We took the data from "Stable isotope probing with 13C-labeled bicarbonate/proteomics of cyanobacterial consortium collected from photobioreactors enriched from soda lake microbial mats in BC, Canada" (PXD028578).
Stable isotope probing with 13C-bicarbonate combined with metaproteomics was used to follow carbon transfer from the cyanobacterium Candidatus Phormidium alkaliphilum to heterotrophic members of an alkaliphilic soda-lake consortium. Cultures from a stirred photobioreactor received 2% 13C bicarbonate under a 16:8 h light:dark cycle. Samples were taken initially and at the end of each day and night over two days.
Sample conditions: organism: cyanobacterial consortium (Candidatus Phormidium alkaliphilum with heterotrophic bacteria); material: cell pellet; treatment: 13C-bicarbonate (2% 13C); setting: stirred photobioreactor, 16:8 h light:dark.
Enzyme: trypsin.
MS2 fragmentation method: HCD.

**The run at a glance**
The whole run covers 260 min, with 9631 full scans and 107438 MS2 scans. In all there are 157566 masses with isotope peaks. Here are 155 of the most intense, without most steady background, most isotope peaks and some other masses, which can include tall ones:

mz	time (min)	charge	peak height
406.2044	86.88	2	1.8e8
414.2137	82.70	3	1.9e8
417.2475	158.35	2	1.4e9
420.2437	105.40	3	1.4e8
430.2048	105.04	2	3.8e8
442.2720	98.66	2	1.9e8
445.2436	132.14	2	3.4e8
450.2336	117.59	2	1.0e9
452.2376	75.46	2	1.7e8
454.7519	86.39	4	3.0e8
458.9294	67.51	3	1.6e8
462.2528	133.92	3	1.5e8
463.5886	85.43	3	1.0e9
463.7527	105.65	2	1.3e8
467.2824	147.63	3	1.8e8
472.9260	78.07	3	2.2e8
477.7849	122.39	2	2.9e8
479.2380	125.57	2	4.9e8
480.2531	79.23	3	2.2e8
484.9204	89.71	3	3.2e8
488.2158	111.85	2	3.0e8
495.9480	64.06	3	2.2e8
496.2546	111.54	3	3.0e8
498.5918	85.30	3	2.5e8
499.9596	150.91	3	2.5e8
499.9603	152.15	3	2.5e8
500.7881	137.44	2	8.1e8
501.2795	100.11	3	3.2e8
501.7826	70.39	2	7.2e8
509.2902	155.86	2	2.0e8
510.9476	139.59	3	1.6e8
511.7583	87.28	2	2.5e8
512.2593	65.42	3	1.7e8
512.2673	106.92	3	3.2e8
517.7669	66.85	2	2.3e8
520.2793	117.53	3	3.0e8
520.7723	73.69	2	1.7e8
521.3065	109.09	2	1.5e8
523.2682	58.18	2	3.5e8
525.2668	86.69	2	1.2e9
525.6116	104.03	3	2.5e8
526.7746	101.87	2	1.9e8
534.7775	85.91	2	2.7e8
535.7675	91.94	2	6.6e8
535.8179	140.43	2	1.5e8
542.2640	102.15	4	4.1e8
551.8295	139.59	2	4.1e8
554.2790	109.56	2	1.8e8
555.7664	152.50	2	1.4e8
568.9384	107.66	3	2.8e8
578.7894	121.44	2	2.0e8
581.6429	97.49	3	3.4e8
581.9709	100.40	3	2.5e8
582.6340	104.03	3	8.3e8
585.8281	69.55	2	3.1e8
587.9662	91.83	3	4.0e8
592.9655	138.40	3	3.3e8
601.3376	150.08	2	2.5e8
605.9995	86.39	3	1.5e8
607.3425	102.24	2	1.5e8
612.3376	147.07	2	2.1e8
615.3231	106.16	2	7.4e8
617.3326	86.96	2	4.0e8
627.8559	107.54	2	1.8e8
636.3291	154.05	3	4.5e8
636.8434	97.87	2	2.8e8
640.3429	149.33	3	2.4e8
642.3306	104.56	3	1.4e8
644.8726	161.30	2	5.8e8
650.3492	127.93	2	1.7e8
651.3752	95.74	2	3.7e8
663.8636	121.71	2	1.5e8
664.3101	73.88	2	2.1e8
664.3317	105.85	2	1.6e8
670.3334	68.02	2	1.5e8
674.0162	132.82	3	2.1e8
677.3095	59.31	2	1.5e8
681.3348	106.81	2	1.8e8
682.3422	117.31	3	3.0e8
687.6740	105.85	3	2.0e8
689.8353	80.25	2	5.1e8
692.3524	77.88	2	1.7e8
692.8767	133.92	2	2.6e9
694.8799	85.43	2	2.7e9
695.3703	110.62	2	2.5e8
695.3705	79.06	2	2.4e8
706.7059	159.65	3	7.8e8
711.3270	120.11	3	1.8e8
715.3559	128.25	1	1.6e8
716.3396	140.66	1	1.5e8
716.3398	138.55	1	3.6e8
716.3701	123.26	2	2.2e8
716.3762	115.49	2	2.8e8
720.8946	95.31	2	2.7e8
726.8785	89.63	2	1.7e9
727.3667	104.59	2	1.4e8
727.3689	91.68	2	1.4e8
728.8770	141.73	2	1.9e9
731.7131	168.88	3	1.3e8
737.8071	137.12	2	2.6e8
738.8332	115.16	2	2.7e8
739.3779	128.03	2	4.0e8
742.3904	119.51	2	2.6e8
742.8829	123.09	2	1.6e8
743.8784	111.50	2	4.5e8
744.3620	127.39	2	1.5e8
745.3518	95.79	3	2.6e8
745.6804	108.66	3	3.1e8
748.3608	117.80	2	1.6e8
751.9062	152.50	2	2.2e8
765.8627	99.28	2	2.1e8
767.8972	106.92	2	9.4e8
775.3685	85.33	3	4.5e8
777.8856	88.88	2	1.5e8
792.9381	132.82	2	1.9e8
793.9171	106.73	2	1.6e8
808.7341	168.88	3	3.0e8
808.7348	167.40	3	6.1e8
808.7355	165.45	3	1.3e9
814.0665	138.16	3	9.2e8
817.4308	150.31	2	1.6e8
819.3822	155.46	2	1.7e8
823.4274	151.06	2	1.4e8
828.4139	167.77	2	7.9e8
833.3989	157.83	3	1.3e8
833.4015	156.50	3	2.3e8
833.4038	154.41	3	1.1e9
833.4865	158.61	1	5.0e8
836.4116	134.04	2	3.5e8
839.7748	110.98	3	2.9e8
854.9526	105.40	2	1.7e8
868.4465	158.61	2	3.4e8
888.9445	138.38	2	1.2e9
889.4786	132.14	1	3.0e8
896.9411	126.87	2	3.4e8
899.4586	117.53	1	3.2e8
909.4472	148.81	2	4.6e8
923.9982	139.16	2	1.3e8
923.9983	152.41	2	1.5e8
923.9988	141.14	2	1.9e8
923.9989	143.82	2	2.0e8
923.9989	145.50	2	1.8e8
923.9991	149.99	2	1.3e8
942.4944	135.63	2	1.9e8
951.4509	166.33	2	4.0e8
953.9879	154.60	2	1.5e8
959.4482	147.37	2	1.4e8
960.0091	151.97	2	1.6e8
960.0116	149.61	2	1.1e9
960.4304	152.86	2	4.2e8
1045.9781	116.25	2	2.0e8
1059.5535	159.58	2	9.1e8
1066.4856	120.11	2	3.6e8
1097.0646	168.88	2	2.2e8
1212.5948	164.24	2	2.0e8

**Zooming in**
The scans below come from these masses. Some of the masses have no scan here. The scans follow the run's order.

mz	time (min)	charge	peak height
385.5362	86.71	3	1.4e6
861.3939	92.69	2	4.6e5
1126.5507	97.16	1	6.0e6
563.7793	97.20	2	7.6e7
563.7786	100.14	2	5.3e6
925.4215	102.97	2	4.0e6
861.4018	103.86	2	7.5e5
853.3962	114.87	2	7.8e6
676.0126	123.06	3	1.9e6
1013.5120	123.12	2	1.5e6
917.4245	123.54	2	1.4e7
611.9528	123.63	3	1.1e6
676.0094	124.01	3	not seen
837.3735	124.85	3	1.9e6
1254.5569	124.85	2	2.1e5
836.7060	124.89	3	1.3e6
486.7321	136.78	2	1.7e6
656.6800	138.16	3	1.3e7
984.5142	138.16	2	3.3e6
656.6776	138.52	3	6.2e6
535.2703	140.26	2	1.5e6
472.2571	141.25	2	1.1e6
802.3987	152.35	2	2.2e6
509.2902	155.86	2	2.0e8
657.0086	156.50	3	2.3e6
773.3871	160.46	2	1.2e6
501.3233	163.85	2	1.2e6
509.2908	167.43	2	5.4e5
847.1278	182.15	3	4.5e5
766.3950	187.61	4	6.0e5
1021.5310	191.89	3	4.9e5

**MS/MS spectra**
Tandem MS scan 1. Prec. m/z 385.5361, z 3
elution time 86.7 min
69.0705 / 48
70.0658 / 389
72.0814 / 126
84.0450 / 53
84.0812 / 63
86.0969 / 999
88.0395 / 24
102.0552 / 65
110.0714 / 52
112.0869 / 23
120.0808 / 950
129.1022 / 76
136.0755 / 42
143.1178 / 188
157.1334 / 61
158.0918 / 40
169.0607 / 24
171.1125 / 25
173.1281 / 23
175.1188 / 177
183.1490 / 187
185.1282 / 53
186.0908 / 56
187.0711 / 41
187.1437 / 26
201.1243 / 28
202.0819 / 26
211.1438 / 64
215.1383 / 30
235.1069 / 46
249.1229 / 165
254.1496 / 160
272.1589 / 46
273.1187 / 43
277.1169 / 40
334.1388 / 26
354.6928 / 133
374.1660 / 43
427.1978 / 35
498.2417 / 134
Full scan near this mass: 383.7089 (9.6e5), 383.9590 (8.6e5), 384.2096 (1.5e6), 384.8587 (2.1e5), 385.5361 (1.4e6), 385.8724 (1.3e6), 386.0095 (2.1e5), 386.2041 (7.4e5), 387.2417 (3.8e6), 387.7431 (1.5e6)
Explained peaks:
  70.0658 imm. P
  84.0450 imm. E-H2O
  86.0969 imm. L/I
  88.0395 imm. D
  102.0552 imm. E
  110.0714 imm. H
  112.0869 imm. R-NH3
  120.0808 imm. F
  143.1178 int(GI-CO)
  157.1334 int(IA-CO)
  158.0918 y1-NH3
  169.0607 int(EG-H2O)
  171.1125 int(GI)
  175.1188 y1
  183.1490 int(IP-CO)
  185.1282 int(IA)
  187.0711 int(EG)
  211.1438 int(IP)
  249.1229 a2
  273.1187 y2-NH3
  277.1169 b2
  334.1388 b3
  354.6928 y6++
  498.2417 y4
Assignment: FEGIPIAHDR (confidence 99%)

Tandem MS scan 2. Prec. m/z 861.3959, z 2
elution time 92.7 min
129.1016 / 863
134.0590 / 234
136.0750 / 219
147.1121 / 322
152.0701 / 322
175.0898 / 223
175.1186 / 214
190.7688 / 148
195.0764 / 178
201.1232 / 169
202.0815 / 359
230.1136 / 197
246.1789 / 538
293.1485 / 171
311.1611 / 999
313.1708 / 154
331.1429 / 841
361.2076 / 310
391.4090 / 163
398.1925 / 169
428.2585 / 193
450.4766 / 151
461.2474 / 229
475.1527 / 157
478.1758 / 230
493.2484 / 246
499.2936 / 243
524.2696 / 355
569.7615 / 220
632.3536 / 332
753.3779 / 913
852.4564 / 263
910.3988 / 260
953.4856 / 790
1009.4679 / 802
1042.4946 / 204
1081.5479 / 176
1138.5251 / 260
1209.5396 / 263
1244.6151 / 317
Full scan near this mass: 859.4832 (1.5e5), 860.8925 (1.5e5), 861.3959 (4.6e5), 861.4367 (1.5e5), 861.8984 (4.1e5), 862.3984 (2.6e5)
Explained peaks:
  129.1016 y1-H2O
  136.0750 imm. Y
  147.1121 y1
  175.0898 a2
  201.1232 int(TV)
  230.1136 int(QT)
  246.1789 y2
  331.1429 b3
  361.2076 y3
  478.1758 b4
  524.2696 y4
  753.3779 y6
  852.4564 y7
  953.4856 y8
  1081.5479 y9
  1244.6151 y10
Assignment: MAQM[Oxidation]YQTVTQYDVK (confidence 99%)

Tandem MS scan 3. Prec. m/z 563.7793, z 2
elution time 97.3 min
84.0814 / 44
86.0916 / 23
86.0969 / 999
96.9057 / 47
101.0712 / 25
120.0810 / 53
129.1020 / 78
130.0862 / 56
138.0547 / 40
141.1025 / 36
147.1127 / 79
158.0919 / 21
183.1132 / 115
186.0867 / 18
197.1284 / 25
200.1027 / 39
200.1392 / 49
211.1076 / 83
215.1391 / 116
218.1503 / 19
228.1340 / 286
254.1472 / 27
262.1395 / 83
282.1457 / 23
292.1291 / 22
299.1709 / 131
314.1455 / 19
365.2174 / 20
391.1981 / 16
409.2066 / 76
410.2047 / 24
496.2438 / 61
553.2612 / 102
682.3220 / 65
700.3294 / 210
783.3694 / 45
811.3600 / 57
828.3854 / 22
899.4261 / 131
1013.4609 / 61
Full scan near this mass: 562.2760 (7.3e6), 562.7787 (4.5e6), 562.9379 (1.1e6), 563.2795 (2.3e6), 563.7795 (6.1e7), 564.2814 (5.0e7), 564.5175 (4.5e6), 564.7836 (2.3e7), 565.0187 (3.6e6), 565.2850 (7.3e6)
Explained peaks:
  84.0814 imm. K-NH3
  86.0969 imm. L/I
  101.0712 imm. Q
  120.0810 imm. F
  129.1020 y1-H2O
  130.0862 y1-NH3
  147.1127 y1
  158.0919 int(NA-CO)
  186.0867 int(NA)
  200.1027 int(AQ)
  200.1392 a2
  211.1076 b2-NH3
  228.1340 b2
  262.1395 y2
  282.1457 b3-NH3
  292.1291 int(FGS)
  299.1709 b3
  314.1455 int(NAQ)
  391.1981 y3-H2O
  409.2066 y3
  410.2047 b4-NH3
  496.2438 y4
  553.2612 y5
  682.3220 y6-H2O
  700.3294 y6
  811.3600 y7-NH3
  828.3854 y7
  899.4261 y8
  1013.4609 y9
Assignment: INAQFGSFDK (confidence 99%)

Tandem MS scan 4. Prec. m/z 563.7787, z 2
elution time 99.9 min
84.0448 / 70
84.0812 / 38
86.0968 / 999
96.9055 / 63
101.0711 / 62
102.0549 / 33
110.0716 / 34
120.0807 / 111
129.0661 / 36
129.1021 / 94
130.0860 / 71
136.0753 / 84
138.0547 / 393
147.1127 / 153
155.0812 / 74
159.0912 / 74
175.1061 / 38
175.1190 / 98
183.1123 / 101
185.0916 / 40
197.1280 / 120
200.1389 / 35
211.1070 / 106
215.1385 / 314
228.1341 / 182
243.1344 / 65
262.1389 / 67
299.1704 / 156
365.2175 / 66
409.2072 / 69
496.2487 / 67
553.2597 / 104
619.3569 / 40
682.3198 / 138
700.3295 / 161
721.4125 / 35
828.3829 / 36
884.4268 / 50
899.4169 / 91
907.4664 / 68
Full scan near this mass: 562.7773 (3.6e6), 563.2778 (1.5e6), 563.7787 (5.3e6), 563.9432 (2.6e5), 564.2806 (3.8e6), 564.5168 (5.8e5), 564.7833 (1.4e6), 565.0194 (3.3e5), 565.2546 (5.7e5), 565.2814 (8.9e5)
The same precursor as scan 3, but 3 min later. Shared peaks include scan 3's b3, y1, y2, y3, y5, y6, y7 and y8.
Explained peaks:
  84.0448 imm. Q-NH3
  84.0812 imm. K-NH3
  86.0968 imm. L/I
  101.0711 imm. Q
  120.0807 imm. F
  129.1021 y1-H2O
  130.0860 y1-NH3
  147.1127 y1
  200.1389 a2
  211.1070 b2-NH3
  228.1341 b2
  262.1389 y2
  299.1704 b3
  409.2072 y3
  553.2597 y5
  682.3198 y6-H2O
  700.3295 y6
  828.3829 y7
  899.4169 y8
Assignment: INAQFGSFDK (confidence 99%)

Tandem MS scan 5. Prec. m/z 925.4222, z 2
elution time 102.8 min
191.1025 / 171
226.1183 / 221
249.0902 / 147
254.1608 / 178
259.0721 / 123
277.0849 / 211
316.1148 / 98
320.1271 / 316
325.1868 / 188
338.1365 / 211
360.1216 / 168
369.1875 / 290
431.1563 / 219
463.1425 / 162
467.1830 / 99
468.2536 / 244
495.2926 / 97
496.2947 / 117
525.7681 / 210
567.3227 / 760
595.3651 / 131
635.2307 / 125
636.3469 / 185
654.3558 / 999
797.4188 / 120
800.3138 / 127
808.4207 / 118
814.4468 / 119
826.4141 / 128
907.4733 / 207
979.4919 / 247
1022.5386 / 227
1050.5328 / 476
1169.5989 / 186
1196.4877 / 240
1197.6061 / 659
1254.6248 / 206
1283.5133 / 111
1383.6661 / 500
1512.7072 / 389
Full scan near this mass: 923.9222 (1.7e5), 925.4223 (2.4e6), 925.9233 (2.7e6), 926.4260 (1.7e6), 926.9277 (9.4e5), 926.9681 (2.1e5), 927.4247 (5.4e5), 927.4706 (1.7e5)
Explained peaks:
  191.1025 y2
  249.0902 int(M[Oxidation]T)
  254.1608 b2
  259.0721 int(EM[Oxidation]-H2O)
  277.0849 int(EM[Oxidation])
  316.1148 int(GEE)
  320.1271 y3-H2O
  338.1365 y3
  369.1875 b3
  467.1830 y4
  468.2536 b4
  525.7681 b11++
  567.3227 b5
  635.2307 y6-H2O
  636.3469 b6-H2O
  654.3558 b6
  800.3138 y7
  808.4207 b8
  979.4919 b10
  1022.5386 a11
  1050.5328 b11
  1169.5989 a12
  1196.4877 y12
  1197.6061 b12
  1254.6248 b13
  1283.5133 y13
  1383.6661 b14
  1512.7072 b15
Assignment: RPDVVSPGGNAFGEEM[Oxidation]TA (confidence 99%)

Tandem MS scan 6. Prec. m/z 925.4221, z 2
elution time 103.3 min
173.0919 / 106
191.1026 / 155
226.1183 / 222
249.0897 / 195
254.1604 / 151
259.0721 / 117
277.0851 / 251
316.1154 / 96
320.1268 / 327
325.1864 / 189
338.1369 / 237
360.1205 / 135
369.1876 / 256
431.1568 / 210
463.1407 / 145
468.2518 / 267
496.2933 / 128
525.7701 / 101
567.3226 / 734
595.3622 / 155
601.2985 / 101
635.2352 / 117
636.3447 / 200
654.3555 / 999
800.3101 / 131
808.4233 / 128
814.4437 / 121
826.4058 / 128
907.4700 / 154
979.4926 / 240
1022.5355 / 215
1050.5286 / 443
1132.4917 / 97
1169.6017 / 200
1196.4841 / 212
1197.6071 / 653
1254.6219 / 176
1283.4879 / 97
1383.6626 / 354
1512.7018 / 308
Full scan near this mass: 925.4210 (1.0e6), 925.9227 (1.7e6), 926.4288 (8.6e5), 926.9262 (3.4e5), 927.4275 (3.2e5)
Same precursor as scan 5. Recurring here: scan 5's b12, b13, b14, b15, y2, y3, y7 and y12.
Explained peaks:
  173.0919 y2-H2O
  191.1026 y2
  249.0897 int(M[Oxidation]T)
  254.1604 b2
  259.0721 int(EM[Oxidation]-H2O)
  277.0851 int(EM[Oxidation])
  316.1154 int(GEE)
  320.1268 y3-H2O
  338.1369 y3
  369.1876 b3
  468.2518 b4
  525.7701 b11++
  567.3226 b5
  635.2352 y6-H2O
  636.3447 b6-H2O
  654.3555 b6
  800.3101 y7
  808.4233 b8
  979.4926 b10
  1022.5355 a11
  1050.5286 b11
  1132.4917 y12-CH4SO
  1169.6017 a12
  1196.4841 y12
  1197.6071 b12
  1254.6219 b13
  1383.6626 b14
  1512.7018 b15
Assignment: RPDVVSPGGNAFGEEM[Oxidation]TA (confidence 99%)

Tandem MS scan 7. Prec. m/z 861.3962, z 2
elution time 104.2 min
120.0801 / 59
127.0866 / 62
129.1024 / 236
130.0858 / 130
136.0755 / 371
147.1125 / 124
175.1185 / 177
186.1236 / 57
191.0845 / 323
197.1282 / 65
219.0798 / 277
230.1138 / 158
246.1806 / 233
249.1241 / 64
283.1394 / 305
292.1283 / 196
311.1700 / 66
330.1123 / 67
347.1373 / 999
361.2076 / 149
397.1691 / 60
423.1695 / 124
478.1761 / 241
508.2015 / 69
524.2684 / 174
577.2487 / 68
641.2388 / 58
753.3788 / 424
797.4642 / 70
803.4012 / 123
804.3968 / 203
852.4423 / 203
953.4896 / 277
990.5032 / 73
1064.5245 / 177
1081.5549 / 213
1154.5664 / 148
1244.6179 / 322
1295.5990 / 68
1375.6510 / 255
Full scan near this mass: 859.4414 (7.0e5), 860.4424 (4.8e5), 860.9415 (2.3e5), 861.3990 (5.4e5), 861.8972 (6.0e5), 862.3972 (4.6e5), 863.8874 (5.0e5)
The same precursor as scan 2, but 12 min later. A modification may sit on another residue here, which would move the fragments between the two sites. The peaks in common include scan 2's y2, y3, y4, y6, y7, y8, y9 and y10.
Explained peaks:
  129.1024 y1-H2O
  130.0858 y1-NH3
  136.0755 imm. Y
  147.1125 y1
  191.0845 a2
  219.0798 b2
  230.1138 int(QT)
  246.1806 y2
  283.1394 b3-CH4SO
  292.1283 int(YQ)
  330.1123 b3-NH3
  347.1373 b3
  361.2076 y3
  423.1695 int(QMY)
  478.1761 b4
  508.2015 int(TQYD)
  524.2684 y4
  641.2388 b5
  753.3788 y6
  852.4423 y7
  953.4896 y8
  1064.5245 y9-NH3
  1081.5549 y9
  1244.6179 y10
  1375.6510 y11
Assignment: M[Oxidation]AQMYQTVTQYDVK (confidence 99%)

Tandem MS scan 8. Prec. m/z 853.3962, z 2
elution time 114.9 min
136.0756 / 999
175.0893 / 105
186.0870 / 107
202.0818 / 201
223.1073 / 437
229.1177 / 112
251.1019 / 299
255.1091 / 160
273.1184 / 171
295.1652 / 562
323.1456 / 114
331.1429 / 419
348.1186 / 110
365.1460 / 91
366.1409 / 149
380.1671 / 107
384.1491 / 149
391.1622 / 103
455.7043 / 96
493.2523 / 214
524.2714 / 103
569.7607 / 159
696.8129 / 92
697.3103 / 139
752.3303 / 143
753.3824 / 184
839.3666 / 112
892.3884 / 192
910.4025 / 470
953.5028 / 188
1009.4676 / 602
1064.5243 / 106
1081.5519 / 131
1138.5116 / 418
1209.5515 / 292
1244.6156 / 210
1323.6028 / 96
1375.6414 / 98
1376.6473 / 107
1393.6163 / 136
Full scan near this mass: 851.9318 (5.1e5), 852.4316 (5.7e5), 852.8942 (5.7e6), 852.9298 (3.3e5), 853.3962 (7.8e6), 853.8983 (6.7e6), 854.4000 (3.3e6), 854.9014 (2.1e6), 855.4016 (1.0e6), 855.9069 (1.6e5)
Compared with scan 2, this peptide measures about 16.00 Da lighter. Shared peaks include that scan's b3, y4, y6, y8, y9 and y10.
Explained peaks:
  136.0756 imm. Y
  175.0893 a2
  331.1429 b3
  524.2714 y4
  753.3824 y6
  953.5028 y8
  1064.5243 y9-NH3
  1081.5519 y9
  1244.6156 y10
Assignment: MAQMYQTVTQYDVK (confidence 90%)

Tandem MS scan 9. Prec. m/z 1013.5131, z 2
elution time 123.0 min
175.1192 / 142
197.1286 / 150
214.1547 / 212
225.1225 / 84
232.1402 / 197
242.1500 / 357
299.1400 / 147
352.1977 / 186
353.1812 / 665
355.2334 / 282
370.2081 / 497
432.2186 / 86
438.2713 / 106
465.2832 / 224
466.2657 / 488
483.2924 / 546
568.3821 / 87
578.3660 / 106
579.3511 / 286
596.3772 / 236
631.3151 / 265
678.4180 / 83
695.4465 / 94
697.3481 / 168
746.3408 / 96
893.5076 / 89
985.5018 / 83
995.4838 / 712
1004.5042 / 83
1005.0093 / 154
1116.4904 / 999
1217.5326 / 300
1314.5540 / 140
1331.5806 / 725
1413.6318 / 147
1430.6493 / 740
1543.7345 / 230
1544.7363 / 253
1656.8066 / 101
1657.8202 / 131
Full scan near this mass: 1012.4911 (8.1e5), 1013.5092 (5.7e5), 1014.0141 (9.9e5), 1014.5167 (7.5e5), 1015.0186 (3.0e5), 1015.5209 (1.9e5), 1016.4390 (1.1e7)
Explained peaks:
  175.1192 y1
  214.1547 a2
  225.1225 b2-NH3
  232.1402 y2
  242.1500 b2
  352.1977 b3-H2O
  353.1812 b3-NH3
  355.2334 int(IQL)
  370.2081 b3
  432.2186 y4
  465.2832 b4-H2O
  466.2657 b4-NH3
  483.2924 b4
  568.3821 a5
  578.3660 b5-H2O
  579.3511 b5-NH3
  596.3772 b5
  631.3151 y6
  678.4180 b6-NH3
  695.4465 b6
  746.3408 y7
  893.5076 b8-NH3
  1004.5042 p-H2O++
  1005.0093 p-H2O++ 13C
  1116.4904 y11
  1217.5326 y12
  1314.5540 y13-NH3
  1331.5806 y13
  1413.6318 y14-NH3
  1430.6493 y14
  1543.7345 y15
  1544.7363 y15 13C
  1656.8066 y16
  1657.8202 y16 13C
Assignment: QIQLIVNTPSGEDAQAEGR (confidence 99%)

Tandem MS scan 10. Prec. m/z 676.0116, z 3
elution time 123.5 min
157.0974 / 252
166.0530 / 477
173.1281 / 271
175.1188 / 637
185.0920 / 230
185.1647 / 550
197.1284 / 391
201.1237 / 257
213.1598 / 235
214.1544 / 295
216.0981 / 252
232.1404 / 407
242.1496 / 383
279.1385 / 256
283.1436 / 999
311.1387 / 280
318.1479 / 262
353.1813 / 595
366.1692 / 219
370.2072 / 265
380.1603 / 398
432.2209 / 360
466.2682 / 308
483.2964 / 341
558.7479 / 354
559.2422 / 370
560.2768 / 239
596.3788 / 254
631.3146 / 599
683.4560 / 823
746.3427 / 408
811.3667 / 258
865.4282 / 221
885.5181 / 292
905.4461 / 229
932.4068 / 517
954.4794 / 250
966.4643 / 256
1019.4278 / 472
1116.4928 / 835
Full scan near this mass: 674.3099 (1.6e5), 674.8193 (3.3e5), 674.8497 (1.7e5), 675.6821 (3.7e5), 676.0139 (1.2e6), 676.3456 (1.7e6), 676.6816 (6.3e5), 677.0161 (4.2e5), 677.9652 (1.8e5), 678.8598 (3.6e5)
Same neutral mass as scan 9, in a different charge state and at about the same time. The peaks in common include scan 9's b4, b5, y1, y2, y4, y6, y7 and y11.
Explained peaks:
  157.0974 int(PS-CO)
  175.1188 y1
  185.0920 int(PS)
  185.1647 int(IV-CO)
  213.1598 int(IV)
  214.1544 a2
  216.0981 int(NT)
  232.1404 y2
  242.1496 b2
  353.1813 b3-NH3
  370.2072 b3
  432.2209 y4
  466.2682 b4-NH3
  483.2964 b4
  558.7479 y11++
  560.2768 y5
  596.3788 b5
  631.3146 y6
  746.3427 y7
  932.4068 y9
  1019.4278 y10
  1116.4928 y11
Assignment: QIQLIVNTPSGEDAQAEGR (confidence 99%)

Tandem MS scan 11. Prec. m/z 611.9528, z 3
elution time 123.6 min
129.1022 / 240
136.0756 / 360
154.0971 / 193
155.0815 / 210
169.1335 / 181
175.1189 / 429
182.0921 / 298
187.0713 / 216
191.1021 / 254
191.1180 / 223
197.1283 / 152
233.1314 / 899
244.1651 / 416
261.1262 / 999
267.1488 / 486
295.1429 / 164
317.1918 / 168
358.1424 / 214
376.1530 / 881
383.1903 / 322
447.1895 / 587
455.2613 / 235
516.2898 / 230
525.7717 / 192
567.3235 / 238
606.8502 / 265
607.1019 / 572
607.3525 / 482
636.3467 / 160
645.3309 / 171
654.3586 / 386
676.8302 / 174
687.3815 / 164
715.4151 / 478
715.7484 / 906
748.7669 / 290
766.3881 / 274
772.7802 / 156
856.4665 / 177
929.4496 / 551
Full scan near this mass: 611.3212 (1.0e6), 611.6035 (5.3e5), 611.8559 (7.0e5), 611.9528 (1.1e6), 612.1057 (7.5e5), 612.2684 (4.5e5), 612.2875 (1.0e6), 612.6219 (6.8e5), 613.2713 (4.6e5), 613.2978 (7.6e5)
Relative to scan 6, this peptide measures about 15.99 Da lighter. The peaks in common include that scan's b5, b6, b11++ and y2.
Explained peaks:
  191.1021 y2
  525.7717 b11++
  567.3235 b5
  636.3467 b6-H2O
  654.3586 b6
Assignment: RPDVVSPGGNAFGEEMTA (confidence 60%) or other (confidence 40%)

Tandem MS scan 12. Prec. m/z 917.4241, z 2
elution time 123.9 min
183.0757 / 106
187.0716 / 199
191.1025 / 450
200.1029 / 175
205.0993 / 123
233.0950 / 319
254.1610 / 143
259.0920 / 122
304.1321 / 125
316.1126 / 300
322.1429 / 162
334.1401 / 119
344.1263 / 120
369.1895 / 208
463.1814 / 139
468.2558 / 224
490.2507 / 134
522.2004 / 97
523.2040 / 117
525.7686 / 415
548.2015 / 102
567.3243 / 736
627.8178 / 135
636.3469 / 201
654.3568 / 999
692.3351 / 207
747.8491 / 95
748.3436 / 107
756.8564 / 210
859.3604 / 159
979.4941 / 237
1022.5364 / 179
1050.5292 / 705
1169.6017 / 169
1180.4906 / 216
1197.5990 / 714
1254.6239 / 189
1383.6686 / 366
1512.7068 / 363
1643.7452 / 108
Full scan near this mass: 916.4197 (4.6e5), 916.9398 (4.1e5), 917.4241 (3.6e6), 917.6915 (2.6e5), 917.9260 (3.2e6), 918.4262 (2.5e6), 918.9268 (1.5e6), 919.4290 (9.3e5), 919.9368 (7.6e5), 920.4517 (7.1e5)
Compared with scan 6, the neutral mass is about 16.00 Da lighter. Shared peaks include scan 6's b10, b11, b11++, b12, b13, b14, b15 and y2. Moved by the same mass: scan 6's y3 to 322.1429, y12 to 1180.4906.
Explained peaks:
  187.0716 int(GE)
  191.1025 y2
  205.0993 int(MT-CO)
  233.0950 int(MT)
  254.1610 b2
  259.0920 int(EE)
  304.1321 y3-H2O
  316.1126 int(GEE)
  322.1429 y3
  334.1401 int(FGE)
  369.1895 b3
  463.1814 int(FGEE)
  468.2558 b4
  490.2507 b10++
  525.7686 b11++
  567.3243 b5
  627.8178 b13++
  636.3469 b6-H2O
  654.3568 b6
  692.3351 b14++
  747.8491 b15-H2O++
  748.3436 b15-NH3++
  756.8564 b15++
  979.4941 b10
  1022.5364 a11
  1050.5292 b11
  1169.6017 a12
  1180.4906 y12
  1197.5990 b12
  1254.6239 b13
  1383.6686 b14
  1512.7068 b15
  1643.7452 b16
Assignment: RPDVVSPGGNAFGEEMTA (confidence 99%)

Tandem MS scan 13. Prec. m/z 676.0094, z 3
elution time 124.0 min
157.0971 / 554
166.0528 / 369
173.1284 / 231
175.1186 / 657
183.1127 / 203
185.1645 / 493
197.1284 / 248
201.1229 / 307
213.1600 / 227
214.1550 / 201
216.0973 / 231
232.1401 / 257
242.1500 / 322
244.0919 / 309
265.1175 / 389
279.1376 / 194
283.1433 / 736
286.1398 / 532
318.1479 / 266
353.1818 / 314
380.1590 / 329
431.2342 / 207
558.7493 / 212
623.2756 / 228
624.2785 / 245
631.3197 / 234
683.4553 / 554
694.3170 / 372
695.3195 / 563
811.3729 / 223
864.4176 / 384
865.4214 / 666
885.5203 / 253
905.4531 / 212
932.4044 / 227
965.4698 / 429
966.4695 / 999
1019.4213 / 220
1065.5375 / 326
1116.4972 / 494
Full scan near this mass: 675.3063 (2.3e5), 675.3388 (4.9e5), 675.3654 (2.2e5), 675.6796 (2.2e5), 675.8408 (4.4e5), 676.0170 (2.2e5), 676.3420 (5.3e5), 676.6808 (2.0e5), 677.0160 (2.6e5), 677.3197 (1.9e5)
The same neutral mass as scan 9, at another charge. The peaks in common include that scan's b2, y1, y2, y6 and y11.
Explained peaks:
  175.1186 y1
  214.1550 a2
  232.1401 y2
  242.1500 b2
  286.1398 int(TPS)
  353.1818 b3-NH3
  558.7493 y11++
  631.3197 y6
  932.4044 y9
  1116.4972 y11
Assignment: QIQLIVNTPSGEDAQAEGR (confidence 90%)

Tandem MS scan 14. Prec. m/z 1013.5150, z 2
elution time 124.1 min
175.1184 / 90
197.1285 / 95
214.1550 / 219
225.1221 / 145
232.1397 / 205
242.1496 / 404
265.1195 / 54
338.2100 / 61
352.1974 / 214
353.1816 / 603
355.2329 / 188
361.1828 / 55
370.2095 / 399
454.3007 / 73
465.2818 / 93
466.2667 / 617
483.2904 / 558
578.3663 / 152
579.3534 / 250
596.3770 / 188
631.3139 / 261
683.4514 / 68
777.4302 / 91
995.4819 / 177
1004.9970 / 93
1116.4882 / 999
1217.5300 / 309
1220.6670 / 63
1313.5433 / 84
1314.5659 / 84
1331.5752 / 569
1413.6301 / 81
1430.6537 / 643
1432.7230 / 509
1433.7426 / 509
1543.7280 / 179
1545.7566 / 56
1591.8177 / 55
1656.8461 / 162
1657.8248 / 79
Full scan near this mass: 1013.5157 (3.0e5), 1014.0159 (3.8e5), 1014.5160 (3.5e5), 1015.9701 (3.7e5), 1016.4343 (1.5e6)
The same neutral mass as scan 10, at another charge. Shared peaks include that scan's b2, b3, b4, b5, y1, y2, y6 and y11.
Explained peaks:
  175.1184 y1
  214.1550 a2
  225.1221 b2-NH3
  232.1397 y2
  242.1496 b2
  352.1974 b3-H2O
  353.1816 b3-NH3
  355.2329 int(IQL)
  361.1828 y3
  370.2095 b3
  454.3007 int(QLIV)
  465.2818 b4-H2O
  466.2667 b4-NH3
  483.2904 b4
  578.3663 b5-H2O
  579.3534 b5-NH3
  596.3770 b5
  631.3139 y6
  1004.9970 p-NH3++
  1116.4882 y11
  1217.5300 y12
  1314.5659 y13-NH3
  1331.5752 y13
  1413.6301 y14-NH3
  1430.6537 y14
  1543.7280 y15
Assignment: QIQLIVNTPSGEDAQAEGR (confidence 99%)

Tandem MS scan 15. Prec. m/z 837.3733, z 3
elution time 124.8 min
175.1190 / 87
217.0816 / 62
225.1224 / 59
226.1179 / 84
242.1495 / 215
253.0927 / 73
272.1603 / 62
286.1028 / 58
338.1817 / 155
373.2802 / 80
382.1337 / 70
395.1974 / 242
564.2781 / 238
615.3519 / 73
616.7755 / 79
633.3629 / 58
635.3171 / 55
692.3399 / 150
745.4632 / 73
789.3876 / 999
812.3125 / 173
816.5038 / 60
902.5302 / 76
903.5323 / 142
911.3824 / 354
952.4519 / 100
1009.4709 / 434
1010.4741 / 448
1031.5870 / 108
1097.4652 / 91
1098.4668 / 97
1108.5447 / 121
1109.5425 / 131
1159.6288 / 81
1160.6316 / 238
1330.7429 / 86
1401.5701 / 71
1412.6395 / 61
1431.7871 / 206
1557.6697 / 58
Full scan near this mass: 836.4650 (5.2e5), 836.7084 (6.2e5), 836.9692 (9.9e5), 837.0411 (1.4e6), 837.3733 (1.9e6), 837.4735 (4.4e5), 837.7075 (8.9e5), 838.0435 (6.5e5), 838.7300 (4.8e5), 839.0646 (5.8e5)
Explained peaks:
  175.1190 y1
  217.0816 int(ES)
  226.1179 int(PGA)
  253.0927 b2
  338.1817 y2
  382.1337 b3
  395.1974 y7++
  564.2781 y4
  635.3171 y5
  692.3399 y6
  789.3876 y7
  812.3125 b7
  911.3824 b8
  952.4519 y8
  1009.4709 y9
  1010.4741 y9 13C
  1097.4652 b9
  1098.4668 b9 13C
  1108.5447 y10
  1109.5425 y10 13C
Assignment: DHESSQQVWSSEVGYPGAPEYR as its M+2 isotope (confidence 99%)

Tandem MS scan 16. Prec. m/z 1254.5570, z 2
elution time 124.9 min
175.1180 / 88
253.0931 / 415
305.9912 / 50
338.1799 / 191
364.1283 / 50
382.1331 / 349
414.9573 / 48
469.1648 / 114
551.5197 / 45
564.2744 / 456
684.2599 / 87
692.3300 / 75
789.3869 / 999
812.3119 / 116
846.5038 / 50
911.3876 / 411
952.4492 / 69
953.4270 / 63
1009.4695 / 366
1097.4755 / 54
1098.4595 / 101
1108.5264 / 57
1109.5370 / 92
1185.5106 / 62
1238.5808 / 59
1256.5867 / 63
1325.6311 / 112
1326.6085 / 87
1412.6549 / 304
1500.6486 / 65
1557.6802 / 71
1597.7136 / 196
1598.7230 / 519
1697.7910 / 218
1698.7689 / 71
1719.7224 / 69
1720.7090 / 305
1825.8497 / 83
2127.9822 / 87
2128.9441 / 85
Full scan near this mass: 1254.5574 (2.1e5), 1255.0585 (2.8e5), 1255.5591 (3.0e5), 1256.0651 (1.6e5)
Explained peaks:
  175.1180 y1
  253.0931 b2
  338.1799 y2
  364.1283 b3-H2O
  382.1331 b3
  469.1648 b4
  564.2744 y4
  684.2599 b6
  692.3300 y6
  789.3869 y7
  812.3119 b7
  911.3876 b8
  952.4492 y8
  1009.4695 y9
  1097.4755 b9
  1108.5264 y10
  1597.7136 y14
  1719.7224 b15
Assignment: DHESSQQVWSSEVGYPGAPEYR (confidence 99%)

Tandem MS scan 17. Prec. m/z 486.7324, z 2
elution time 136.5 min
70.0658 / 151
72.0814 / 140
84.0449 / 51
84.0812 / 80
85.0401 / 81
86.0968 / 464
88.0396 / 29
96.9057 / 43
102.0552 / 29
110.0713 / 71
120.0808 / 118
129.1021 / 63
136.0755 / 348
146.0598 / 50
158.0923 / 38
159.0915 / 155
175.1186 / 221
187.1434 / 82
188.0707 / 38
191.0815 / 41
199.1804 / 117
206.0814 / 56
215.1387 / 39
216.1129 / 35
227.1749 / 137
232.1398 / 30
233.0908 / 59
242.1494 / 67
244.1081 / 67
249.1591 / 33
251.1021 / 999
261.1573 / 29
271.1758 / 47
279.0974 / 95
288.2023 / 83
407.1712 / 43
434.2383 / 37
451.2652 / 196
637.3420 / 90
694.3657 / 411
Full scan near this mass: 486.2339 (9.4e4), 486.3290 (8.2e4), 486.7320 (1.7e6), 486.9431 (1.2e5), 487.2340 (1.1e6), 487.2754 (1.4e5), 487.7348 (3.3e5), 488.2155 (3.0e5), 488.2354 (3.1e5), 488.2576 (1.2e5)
Explained peaks:
  86.0968 imm. L/I
  88.0396 a1
  136.0755 imm. Y
  158.0923 y1-NH3
  159.0915 imm. W
  175.1186 y1
  216.1129 int(GW-CO)
  244.1081 int(GW)
  251.1021 a2
  271.1758 y2-NH3
  279.0974 b2
  288.2023 y2
  407.1712 int(YGW)
  434.2383 y3-NH3
  451.2652 y3
  637.3420 y4
  694.3657 y5
Assignment: DYGWYLR (confidence 99%)

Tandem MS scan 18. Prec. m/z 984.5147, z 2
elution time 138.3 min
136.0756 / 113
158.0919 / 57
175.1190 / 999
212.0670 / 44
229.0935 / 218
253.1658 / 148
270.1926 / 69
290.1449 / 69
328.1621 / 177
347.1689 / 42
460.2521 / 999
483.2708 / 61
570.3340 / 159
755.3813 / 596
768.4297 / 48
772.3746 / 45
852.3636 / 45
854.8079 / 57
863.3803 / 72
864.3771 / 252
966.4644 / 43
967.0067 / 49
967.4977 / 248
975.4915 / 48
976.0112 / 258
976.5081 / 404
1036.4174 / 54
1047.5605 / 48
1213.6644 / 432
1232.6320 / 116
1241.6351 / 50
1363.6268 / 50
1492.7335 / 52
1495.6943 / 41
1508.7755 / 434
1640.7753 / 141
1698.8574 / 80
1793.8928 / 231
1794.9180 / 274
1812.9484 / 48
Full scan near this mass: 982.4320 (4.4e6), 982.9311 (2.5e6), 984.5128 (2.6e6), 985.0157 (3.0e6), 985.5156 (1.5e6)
Explained peaks:
  158.0919 y1-NH3
  175.1190 y1
  253.1658 b2-NH3
  270.1926 b2
  290.1449 y2
  347.1689 y3
  460.2521 y4
  755.3813 b7
  976.0112 p-NH3++
  976.5081 p-NH3++ 13C
  1213.6644 y11
  1508.7755 b14
  1698.8574 y16
  1793.8928 b17
Assignment: LRGNAQDVVNVINDIGDR (confidence 90%)

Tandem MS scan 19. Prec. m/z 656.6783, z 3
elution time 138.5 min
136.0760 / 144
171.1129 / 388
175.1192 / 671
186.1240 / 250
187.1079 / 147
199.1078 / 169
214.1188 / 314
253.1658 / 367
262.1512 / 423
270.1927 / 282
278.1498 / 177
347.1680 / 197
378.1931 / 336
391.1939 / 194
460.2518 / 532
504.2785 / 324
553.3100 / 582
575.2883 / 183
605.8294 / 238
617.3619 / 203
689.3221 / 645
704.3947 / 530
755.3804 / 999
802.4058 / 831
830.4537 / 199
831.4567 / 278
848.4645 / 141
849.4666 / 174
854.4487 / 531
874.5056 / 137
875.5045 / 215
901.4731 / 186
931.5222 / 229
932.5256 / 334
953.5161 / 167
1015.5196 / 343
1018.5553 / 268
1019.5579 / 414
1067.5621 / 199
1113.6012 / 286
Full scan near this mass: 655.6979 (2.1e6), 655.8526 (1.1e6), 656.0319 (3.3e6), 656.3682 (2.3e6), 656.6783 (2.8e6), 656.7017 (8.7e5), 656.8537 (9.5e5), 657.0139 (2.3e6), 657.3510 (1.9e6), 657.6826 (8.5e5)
The same neutral mass as scan 18, at another charge and at about the same time. Shared peaks include scan 18's b2, b7, y1, y3 and y4.
Explained peaks:
  171.1129 int(IG)
  175.1192 y1
  186.1240 int(VN-CO)
  214.1188 int(VN)
  253.1658 b2-NH3
  270.1927 b2
  347.1680 y3
  378.1931 b7++
  460.2518 y4
  689.3221 y6
  755.3804 b7
  802.4058 y7
  854.4487 b8
  901.4731 y8
  953.5161 b9
  1015.5196 y9
  1067.5621 b10
Assignment: LRGNAQDVVNVINDIGDR (confidence 99%)

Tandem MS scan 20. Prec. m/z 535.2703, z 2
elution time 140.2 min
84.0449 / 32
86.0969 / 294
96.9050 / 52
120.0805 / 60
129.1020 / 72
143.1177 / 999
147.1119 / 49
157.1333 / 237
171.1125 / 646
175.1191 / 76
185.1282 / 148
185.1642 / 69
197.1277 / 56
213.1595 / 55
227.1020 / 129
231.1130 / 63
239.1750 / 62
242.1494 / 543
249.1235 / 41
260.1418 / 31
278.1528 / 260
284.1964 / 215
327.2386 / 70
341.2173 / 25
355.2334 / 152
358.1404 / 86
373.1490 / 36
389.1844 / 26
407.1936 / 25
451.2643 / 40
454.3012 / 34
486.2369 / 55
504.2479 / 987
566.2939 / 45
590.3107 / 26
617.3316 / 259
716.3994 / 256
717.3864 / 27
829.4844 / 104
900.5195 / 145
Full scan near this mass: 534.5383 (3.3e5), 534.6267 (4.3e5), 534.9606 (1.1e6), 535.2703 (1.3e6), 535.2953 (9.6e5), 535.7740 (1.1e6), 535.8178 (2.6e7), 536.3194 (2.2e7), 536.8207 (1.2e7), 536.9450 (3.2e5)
Explained peaks:
  84.0449 imm. E-H2O
  86.0969 imm. L/I
  120.0805 imm. F
  175.1191 y1
  249.1235 a2
  373.1490 b3-H2O
  451.2643 y3
  486.2369 b4-H2O
  504.2479 b4
  566.2939 y4
Assignment: EFNLDYLR (confidence 90%)
Probably co-isolated: AVALVIPEMK [z=2] - y1 147.1119, b2 171.1125, b3 242.1494, y2 278.1528, b4 355.2334, y3 407.1936, b5 454.3012, y5 617.3316, y6 716.3994, y7 829.4844, y8 900.5195

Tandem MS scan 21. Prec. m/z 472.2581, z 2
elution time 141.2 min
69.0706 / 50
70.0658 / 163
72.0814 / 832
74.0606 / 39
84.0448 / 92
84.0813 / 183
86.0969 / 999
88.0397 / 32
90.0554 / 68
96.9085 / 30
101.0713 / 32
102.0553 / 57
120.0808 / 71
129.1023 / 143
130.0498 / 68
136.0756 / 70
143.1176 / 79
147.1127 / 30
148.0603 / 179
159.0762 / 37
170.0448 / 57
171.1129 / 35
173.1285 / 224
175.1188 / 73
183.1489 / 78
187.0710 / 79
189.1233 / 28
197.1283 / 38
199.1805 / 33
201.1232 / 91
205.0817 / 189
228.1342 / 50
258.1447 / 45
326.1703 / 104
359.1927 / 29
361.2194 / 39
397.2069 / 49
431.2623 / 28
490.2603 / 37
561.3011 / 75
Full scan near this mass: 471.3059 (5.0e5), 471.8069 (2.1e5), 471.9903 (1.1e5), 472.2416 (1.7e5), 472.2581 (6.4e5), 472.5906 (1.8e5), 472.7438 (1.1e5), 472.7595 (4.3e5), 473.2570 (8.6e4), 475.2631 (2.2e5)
Explained peaks:
  70.0658 imm. P
  72.0814 imm. V
  74.0606 imm. T
  86.0969 imm. L/I
  88.0397 imm. D
  90.0554 y1
  159.0762 int(GT)
  171.1129 y2-H2O
  173.1285 a2
  187.0710 int(DA)
  189.1233 y2
  201.1232 b2
  258.1447 b3
  326.1703 int(PID)
  359.1927 b4
  397.2069 int(PIDA)
Assignment: SLGTPIDAVA (confidence 60%) or other (confidence 40%)

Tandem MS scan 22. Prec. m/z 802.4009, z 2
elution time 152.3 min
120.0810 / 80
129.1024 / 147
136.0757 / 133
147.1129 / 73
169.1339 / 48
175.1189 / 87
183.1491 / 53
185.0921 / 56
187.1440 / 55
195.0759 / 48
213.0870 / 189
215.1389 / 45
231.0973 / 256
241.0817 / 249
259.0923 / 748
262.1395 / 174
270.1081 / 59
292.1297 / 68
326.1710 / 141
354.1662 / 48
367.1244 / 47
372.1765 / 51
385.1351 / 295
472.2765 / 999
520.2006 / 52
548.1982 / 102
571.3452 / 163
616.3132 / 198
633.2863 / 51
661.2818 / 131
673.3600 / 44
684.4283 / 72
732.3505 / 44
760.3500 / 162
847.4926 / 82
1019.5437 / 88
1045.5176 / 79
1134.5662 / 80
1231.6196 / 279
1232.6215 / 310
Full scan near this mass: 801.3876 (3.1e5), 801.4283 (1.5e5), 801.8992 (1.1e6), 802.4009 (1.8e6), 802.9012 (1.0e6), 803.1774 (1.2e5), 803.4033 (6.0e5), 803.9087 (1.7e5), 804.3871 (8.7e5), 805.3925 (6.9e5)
Explained peaks:
  129.1024 y1-H2O
  136.0757 imm. Y
  147.1129 y1
  185.0921 int(PD-CO)
  213.0870 int(PD)
  231.0973 a2
  241.0817 b2-H2O
  259.0923 b2
  262.1395 y2
  270.1081 int(PDG)
  326.1710 int(LPD)
  354.1662 b3-H2O
  372.1765 b3
  385.1351 int(PDGD)
  472.2765 y4
  548.1982 int(PDGDY)
  571.3452 y5
  616.3132 y11++
  661.2818 int(PDGDYI)
  684.4283 y6
  847.4926 y7
  1019.5437 y9
  1134.5662 y10
  1231.6196 y11
  1232.6215 y11 13C
Assignment: EELPDGDYIVPLDK as its M+1 isotope (confidence 99%)

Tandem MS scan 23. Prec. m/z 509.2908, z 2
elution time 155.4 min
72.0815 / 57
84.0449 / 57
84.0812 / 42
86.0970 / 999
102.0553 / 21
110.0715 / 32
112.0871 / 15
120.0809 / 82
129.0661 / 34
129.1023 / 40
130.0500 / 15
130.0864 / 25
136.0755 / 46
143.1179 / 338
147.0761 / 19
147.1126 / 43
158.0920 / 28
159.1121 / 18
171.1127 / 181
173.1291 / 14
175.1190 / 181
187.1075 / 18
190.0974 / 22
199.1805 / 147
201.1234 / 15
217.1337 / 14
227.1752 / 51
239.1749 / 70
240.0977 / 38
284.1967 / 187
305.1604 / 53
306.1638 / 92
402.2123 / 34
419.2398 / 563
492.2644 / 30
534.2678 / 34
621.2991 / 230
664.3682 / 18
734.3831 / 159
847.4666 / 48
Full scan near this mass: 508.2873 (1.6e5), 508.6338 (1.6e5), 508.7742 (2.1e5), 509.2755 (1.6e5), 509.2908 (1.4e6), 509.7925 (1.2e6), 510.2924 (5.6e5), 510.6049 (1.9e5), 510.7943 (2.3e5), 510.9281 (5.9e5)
Explained peaks:
  86.0970 imm. L/I
  112.0871 imm. R-NH3
  120.0809 imm. F
  143.1179 a2
  158.0920 y1-NH3
  171.1127 b2
  173.1291 int(LS-CO)
  175.1190 y1
  199.1805 int(LL-CO)
  201.1234 int(LS)
  227.1752 int(LL)
  284.1967 b3
  305.1604 y2-NH3
  402.2123 y3-NH3
  419.2398 y3
  534.2678 y4
  621.2991 y5
  734.3831 y6
  847.4666 y7
Assignment: GLLLSDPFR (confidence 99%)

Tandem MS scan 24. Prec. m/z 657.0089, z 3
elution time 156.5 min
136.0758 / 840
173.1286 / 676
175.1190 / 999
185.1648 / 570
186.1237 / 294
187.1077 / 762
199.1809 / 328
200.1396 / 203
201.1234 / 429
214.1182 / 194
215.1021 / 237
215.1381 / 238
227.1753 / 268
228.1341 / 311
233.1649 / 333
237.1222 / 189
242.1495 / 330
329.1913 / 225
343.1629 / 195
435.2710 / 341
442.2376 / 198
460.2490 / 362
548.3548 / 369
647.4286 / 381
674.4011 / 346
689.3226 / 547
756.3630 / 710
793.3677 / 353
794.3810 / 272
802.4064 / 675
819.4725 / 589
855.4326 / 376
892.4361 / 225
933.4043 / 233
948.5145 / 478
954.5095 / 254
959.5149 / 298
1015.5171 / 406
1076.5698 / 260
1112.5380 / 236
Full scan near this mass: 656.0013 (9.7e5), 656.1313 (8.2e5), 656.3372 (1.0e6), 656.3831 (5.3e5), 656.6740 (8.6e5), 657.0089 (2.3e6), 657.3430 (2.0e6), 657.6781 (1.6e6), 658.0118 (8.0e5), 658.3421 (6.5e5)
Relative to scan 18, the neutral mass is about 0.99 Da heavier. Recurring here: scan 18's y1 and y4. Moved by the same mass: scan 18's b7 to 756.3630.
Explained peaks:
  175.1190 y1
  343.1629 int(QDV)
  442.2376 b4
  460.2490 y4
  689.3226 y6
  756.3630 b7
  802.4064 y7
  855.4326 b8
  954.5095 b9
  1015.5171 y9
Assignment: LRGN[Deamidated]AQDVVNVINDIGDR (confidence 80%) or LRGNAQ[Deamidated]DVVNVINDIGDR (confidence 5%) or other (confidence 15%)
The peaks do not settle the modification site.

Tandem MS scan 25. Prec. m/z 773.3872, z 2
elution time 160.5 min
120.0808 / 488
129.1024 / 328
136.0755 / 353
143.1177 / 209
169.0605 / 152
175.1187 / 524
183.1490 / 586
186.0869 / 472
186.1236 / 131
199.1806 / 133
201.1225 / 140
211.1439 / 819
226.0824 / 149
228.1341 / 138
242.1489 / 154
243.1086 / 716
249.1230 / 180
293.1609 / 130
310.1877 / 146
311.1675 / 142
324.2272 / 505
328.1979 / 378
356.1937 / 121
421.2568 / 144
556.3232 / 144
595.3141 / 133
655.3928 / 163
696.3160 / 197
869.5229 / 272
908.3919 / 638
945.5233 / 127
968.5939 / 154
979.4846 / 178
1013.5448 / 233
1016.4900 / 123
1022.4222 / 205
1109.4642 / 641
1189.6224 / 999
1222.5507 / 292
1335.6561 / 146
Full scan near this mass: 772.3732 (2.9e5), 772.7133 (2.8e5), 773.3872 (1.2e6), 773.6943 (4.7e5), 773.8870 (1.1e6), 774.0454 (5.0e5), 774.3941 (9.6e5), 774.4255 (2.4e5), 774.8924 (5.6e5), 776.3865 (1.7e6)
Explained peaks:
  120.0808 imm. F
  175.1187 y1
  183.1490 a2
  201.1225 int(LS)
  211.1439 b2
  324.2272 b3
  421.2568 y3
  696.3160 y5
  908.3919 y7
  1022.4222 y8
  1109.4642 y9
  1222.5507 y10
Assignment: LPLLSNPDC[Carbamidomethyl]DVFR (confidence 99%)

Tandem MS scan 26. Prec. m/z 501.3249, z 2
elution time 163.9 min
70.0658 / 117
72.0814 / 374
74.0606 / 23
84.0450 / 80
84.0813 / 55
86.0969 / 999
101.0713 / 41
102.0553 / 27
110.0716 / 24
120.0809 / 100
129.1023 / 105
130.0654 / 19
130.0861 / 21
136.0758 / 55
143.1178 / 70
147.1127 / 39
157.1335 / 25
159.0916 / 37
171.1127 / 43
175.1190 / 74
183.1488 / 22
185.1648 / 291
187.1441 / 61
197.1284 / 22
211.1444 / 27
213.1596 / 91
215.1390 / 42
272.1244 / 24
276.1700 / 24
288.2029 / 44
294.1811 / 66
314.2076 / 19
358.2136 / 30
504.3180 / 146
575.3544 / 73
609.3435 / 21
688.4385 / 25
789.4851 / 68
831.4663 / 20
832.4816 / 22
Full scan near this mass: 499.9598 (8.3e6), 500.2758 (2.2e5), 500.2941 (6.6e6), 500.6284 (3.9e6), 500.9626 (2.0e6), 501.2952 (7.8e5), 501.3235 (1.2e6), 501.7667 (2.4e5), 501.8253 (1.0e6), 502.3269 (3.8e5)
Explained peaks:
  70.0658 imm. P
  72.0814 imm. V
  74.0606 imm. T
  84.0813 imm. K-NH3
  86.0969 imm. L/I
  120.0809 imm. F
  129.1023 y1-H2O
  130.0861 y1-NH3
  147.1127 y1
  183.1488 int(PL-CO)
  185.1648 a2
  187.1441 int(LT-CO)
  197.1284 int(LT-H2O)
  211.1444 int(PL)
  213.1596 b2
  215.1390 int(LT)
  276.1700 y2-H2O
  294.1811 y2
  314.2076 b3
  358.2136 int(PLF)
  504.3180 y4
  575.3544 y5
  688.4385 y6
  789.4851 y7
Assignment: VLTLAPLFK (confidence 99%)

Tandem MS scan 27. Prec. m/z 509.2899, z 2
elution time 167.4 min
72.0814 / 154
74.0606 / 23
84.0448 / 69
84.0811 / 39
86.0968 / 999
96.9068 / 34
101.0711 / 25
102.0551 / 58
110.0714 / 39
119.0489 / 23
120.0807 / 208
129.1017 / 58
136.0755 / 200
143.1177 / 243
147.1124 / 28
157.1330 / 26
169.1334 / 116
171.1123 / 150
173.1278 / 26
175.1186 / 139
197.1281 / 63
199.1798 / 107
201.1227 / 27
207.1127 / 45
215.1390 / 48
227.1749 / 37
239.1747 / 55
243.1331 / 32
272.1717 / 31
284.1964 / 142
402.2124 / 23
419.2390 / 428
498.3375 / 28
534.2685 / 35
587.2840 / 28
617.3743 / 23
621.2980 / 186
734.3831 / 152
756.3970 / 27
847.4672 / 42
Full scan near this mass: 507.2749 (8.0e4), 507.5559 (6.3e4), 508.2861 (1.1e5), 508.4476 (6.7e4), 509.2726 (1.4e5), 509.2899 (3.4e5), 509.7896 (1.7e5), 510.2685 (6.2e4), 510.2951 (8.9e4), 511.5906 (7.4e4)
Same precursor as scan 23, but 12 min later. Shared peaks include that scan's b2, b3, y1, y3, y4, y5, y6 and y7.
Explained peaks:
  86.0968 imm. L/I
  120.0807 imm. F
  143.1177 a2
  171.1123 b2
  173.1278 int(LS-CO)
  175.1186 y1
  199.1798 int(LL-CO)
  201.1227 int(LS)
  227.1749 int(LL)
  284.1964 b3
  402.2124 y3-NH3
  419.2390 y3
  534.2685 y4
  621.2980 y5
  734.3831 y6
  847.4672 y7
Assignment: GLLLSDPFR (confidence 99%)

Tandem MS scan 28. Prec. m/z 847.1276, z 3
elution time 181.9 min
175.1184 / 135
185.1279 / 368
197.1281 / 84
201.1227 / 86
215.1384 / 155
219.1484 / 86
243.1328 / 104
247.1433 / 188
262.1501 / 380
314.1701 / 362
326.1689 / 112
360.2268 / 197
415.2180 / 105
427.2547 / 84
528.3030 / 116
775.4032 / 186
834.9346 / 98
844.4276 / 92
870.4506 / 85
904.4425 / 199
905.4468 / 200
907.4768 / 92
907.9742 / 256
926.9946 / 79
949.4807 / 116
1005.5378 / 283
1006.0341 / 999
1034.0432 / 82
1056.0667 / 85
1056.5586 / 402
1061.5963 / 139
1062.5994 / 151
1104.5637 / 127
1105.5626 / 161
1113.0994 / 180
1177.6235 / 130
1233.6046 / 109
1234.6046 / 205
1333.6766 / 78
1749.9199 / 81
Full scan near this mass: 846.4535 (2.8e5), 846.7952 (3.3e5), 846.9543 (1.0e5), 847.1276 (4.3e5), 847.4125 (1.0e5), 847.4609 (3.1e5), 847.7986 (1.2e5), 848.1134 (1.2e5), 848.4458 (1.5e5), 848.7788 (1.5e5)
Explained peaks:
  175.1184 y1
  185.1279 b2
  262.1501 y2
  314.1701 b3
  326.1689 int(VPE)
  427.2547 b4
  528.3030 b5
  907.4768 y16++
  907.9742 y16++ 13C
  1005.5378 y18++
  1006.0341 y18++ 13C
  1056.0667 y19++
  1061.5963 y9
  1062.5994 y9 13C
Assignment: AIEITPVPETRPGDIPIFITDSR as its M+2 isotope (confidence 90%)

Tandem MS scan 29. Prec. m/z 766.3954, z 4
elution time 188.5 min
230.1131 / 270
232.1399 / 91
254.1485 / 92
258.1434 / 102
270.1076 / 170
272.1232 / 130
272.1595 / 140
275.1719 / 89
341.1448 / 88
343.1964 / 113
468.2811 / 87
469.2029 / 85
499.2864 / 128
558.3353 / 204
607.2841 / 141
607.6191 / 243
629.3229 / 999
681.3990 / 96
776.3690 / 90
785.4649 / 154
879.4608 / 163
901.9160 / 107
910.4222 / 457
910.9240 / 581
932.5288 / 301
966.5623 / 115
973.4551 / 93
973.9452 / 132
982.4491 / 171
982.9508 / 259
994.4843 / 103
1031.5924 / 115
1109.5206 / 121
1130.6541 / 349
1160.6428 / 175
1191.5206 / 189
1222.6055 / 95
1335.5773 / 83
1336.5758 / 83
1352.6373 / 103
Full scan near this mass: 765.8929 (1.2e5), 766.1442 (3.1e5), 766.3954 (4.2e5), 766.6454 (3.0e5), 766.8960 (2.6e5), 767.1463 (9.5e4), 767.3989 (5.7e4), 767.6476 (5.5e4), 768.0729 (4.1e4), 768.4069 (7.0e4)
Explained peaks:
  230.1131 int(TQ)
  254.1485 b3-H2O
  258.1434 y2-NH3
  270.1076 int(PGD)
  272.1595 b3
  275.1719 y2
  341.1448 int(PGDA)
  343.1964 int(LTQ)
  469.2029 int(PGDAQ)
  499.2864 b5
  607.2841 y16+++
  607.6191 y16+++ 13C
  629.3229 y5
  879.4608 y7
  901.9160 y16-NH3++
  910.4222 y16++
  910.9240 y16++ 13C
  966.5623 b10-H2O
  973.4551 y18-H2O++
  973.9452 y18-NH3++
  982.4491 y18++
  982.9508 y18++ 13C
  994.4843 y8
  1109.5206 y9
  1222.6055 y10
Assignment: GLTQVLSLATLGSPGDAQELDDLHPQEQK as its M+2 isotope (confidence 90%)

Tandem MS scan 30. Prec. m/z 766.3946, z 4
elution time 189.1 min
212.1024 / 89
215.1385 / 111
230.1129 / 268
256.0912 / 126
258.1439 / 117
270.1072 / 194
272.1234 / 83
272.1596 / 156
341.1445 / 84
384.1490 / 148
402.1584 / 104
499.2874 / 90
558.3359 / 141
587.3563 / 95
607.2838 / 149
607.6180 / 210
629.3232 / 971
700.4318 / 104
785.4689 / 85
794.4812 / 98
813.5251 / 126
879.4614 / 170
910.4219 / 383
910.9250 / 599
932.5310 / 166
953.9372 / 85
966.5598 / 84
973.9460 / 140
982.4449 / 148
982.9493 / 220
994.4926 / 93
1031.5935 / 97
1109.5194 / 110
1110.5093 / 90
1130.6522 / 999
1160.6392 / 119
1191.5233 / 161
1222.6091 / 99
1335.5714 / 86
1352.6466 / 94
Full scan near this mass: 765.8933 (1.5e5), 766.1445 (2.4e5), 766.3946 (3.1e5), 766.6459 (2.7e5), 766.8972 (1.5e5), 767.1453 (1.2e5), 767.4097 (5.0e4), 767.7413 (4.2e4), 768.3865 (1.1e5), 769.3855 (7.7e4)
Explained peaks:
  258.1439 y2-NH3
  270.1072 int(PGD)
  272.1596 b3
  341.1445 int(PGDA)
  499.2874 b5
  607.2838 y16+++
  607.6180 y16+++ 13C
  629.3232 y5
  794.4812 b8-H2O
  879.4614 y7
  910.4219 y16++
  910.9250 y16++ 13C
  953.9372 y17++
  966.5598 b10-H2O
  973.9460 y18-NH3++
  982.4449 y18++
  982.9493 y18++ 13C
  994.4926 y8
  1109.5194 y9
  1222.6091 y10
Assignment: GLTQVLSLATLGSPGDAQELDDLHPQEQK as its M+2 isotope (confidence 90%)

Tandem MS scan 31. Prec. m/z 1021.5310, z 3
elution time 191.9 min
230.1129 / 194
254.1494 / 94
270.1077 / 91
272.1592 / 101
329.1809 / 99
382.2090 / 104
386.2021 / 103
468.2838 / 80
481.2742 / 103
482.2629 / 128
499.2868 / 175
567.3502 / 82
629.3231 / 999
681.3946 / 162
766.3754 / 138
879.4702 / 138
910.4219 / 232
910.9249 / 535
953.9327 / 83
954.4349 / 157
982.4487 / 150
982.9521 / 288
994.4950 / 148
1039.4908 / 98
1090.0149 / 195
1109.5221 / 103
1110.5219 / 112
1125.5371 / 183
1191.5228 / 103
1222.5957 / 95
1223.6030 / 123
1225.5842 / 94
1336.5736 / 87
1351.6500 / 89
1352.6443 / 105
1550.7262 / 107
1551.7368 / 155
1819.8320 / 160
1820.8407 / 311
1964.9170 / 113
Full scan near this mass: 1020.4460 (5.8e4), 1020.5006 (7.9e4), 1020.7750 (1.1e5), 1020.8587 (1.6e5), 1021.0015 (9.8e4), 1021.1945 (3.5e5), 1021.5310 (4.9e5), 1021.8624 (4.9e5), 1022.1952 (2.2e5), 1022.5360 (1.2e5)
Explained peaks:
  230.1129 int(TQ)
  254.1494 b3-H2O
  270.1077 int(PGD)
  272.1592 b3
  329.1809 int(TQV)
  382.2090 b4-H2O
  386.2021 y3-H2O
  481.2742 b5-H2O
  482.2629 b5-NH3
  499.2868 b5
  629.3231 y5
  681.3946 b7-H2O
  766.3754 y6
  879.4702 y7
  910.4219 y16++
  910.9249 y16++ 13C
  953.9327 y17++
  954.4349 y17++ 13C
  982.4487 y18++
  982.9521 y18++ 13C
  994.4950 y8
  1109.5221 y9
  1110.5219 y9 13C
  1222.5957 y10
  1223.6030 y10 13C
  1351.6500 y11
  1352.6443 y11 13C
  1550.7262 y13
  1551.7368 y13 13C
  1819.8320 y16
  1820.8407 y16 13C
Assignment: GLTQVLSLATLGSPGDAQELDDLHPQEQK as its M+2 isotope (confidence 45%) or GLTQVLSLATLGSPGDAQ[Deamidated]ELDDLHPQEQK as its M+1 isotope (confidence 45%)
Either deamidation, or the instrument picked a heavier isotope.

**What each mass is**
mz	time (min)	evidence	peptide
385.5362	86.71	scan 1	FEGIPIAHDR
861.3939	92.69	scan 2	MAQM[Oxidation]YQTVTQYDVK
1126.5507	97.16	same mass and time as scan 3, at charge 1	INAQFGSFDK
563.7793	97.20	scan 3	INAQFGSFDK
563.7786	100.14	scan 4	INAQFGSFDK
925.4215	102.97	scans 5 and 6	RPDVVSPGGNAFGEEM[Oxidation]TA
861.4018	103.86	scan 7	M[Oxidation]AQMYQTVTQYDVK
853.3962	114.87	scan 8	MAQMYQTVTQYDVK
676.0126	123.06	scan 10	QIQLIVNTPSGEDAQAEGR
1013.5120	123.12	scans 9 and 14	QIQLIVNTPSGEDAQAEGR
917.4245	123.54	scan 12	RPDVVSPGGNAFGEEMTA
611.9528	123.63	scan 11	RPDVVSPGGNAFGEEMTA (uncertain)
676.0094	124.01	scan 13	QIQLIVNTPSGEDAQAEGR
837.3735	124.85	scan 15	DHESSQQVWSSEVGYPGAPEYR as its M+2 isotope
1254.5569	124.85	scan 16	DHESSQQVWSSEVGYPGAPEYR
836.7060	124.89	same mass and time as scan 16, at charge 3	DHESSQQVWSSEVGYPGAPEYR
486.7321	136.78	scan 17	DYGWYLR
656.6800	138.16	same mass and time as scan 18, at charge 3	LRGNAQDVVNVINDIGDR
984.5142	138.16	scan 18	LRGNAQDVVNVINDIGDR
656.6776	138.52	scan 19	LRGNAQDVVNVINDIGDR
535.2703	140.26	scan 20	EFNLDYLR
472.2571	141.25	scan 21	SLGTPIDAVA (uncertain)
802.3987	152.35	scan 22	EELPDGDYIVPLDK as its M+1 isotope
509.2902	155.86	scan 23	GLLLSDPFR
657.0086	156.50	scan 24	LRGN[Deamidated]AQDVVNVINDIGDR (site uncertain)
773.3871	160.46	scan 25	LPLLSNPDC[Carbamidomethyl]DVFR
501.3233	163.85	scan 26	VLTLAPLFK
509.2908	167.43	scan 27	GLLLSDPFR
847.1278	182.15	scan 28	AIEITPVPETRPGDIPIFITDSR as its M+2 isotope
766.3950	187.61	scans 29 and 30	GLTQVLSLATLGSPGDAQELDDLHPQEQK as its M+2 isotope
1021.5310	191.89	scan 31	GLTQVLSLATLGSPGDAQELDDLHPQEQK as its M+2 isotope (uncertain)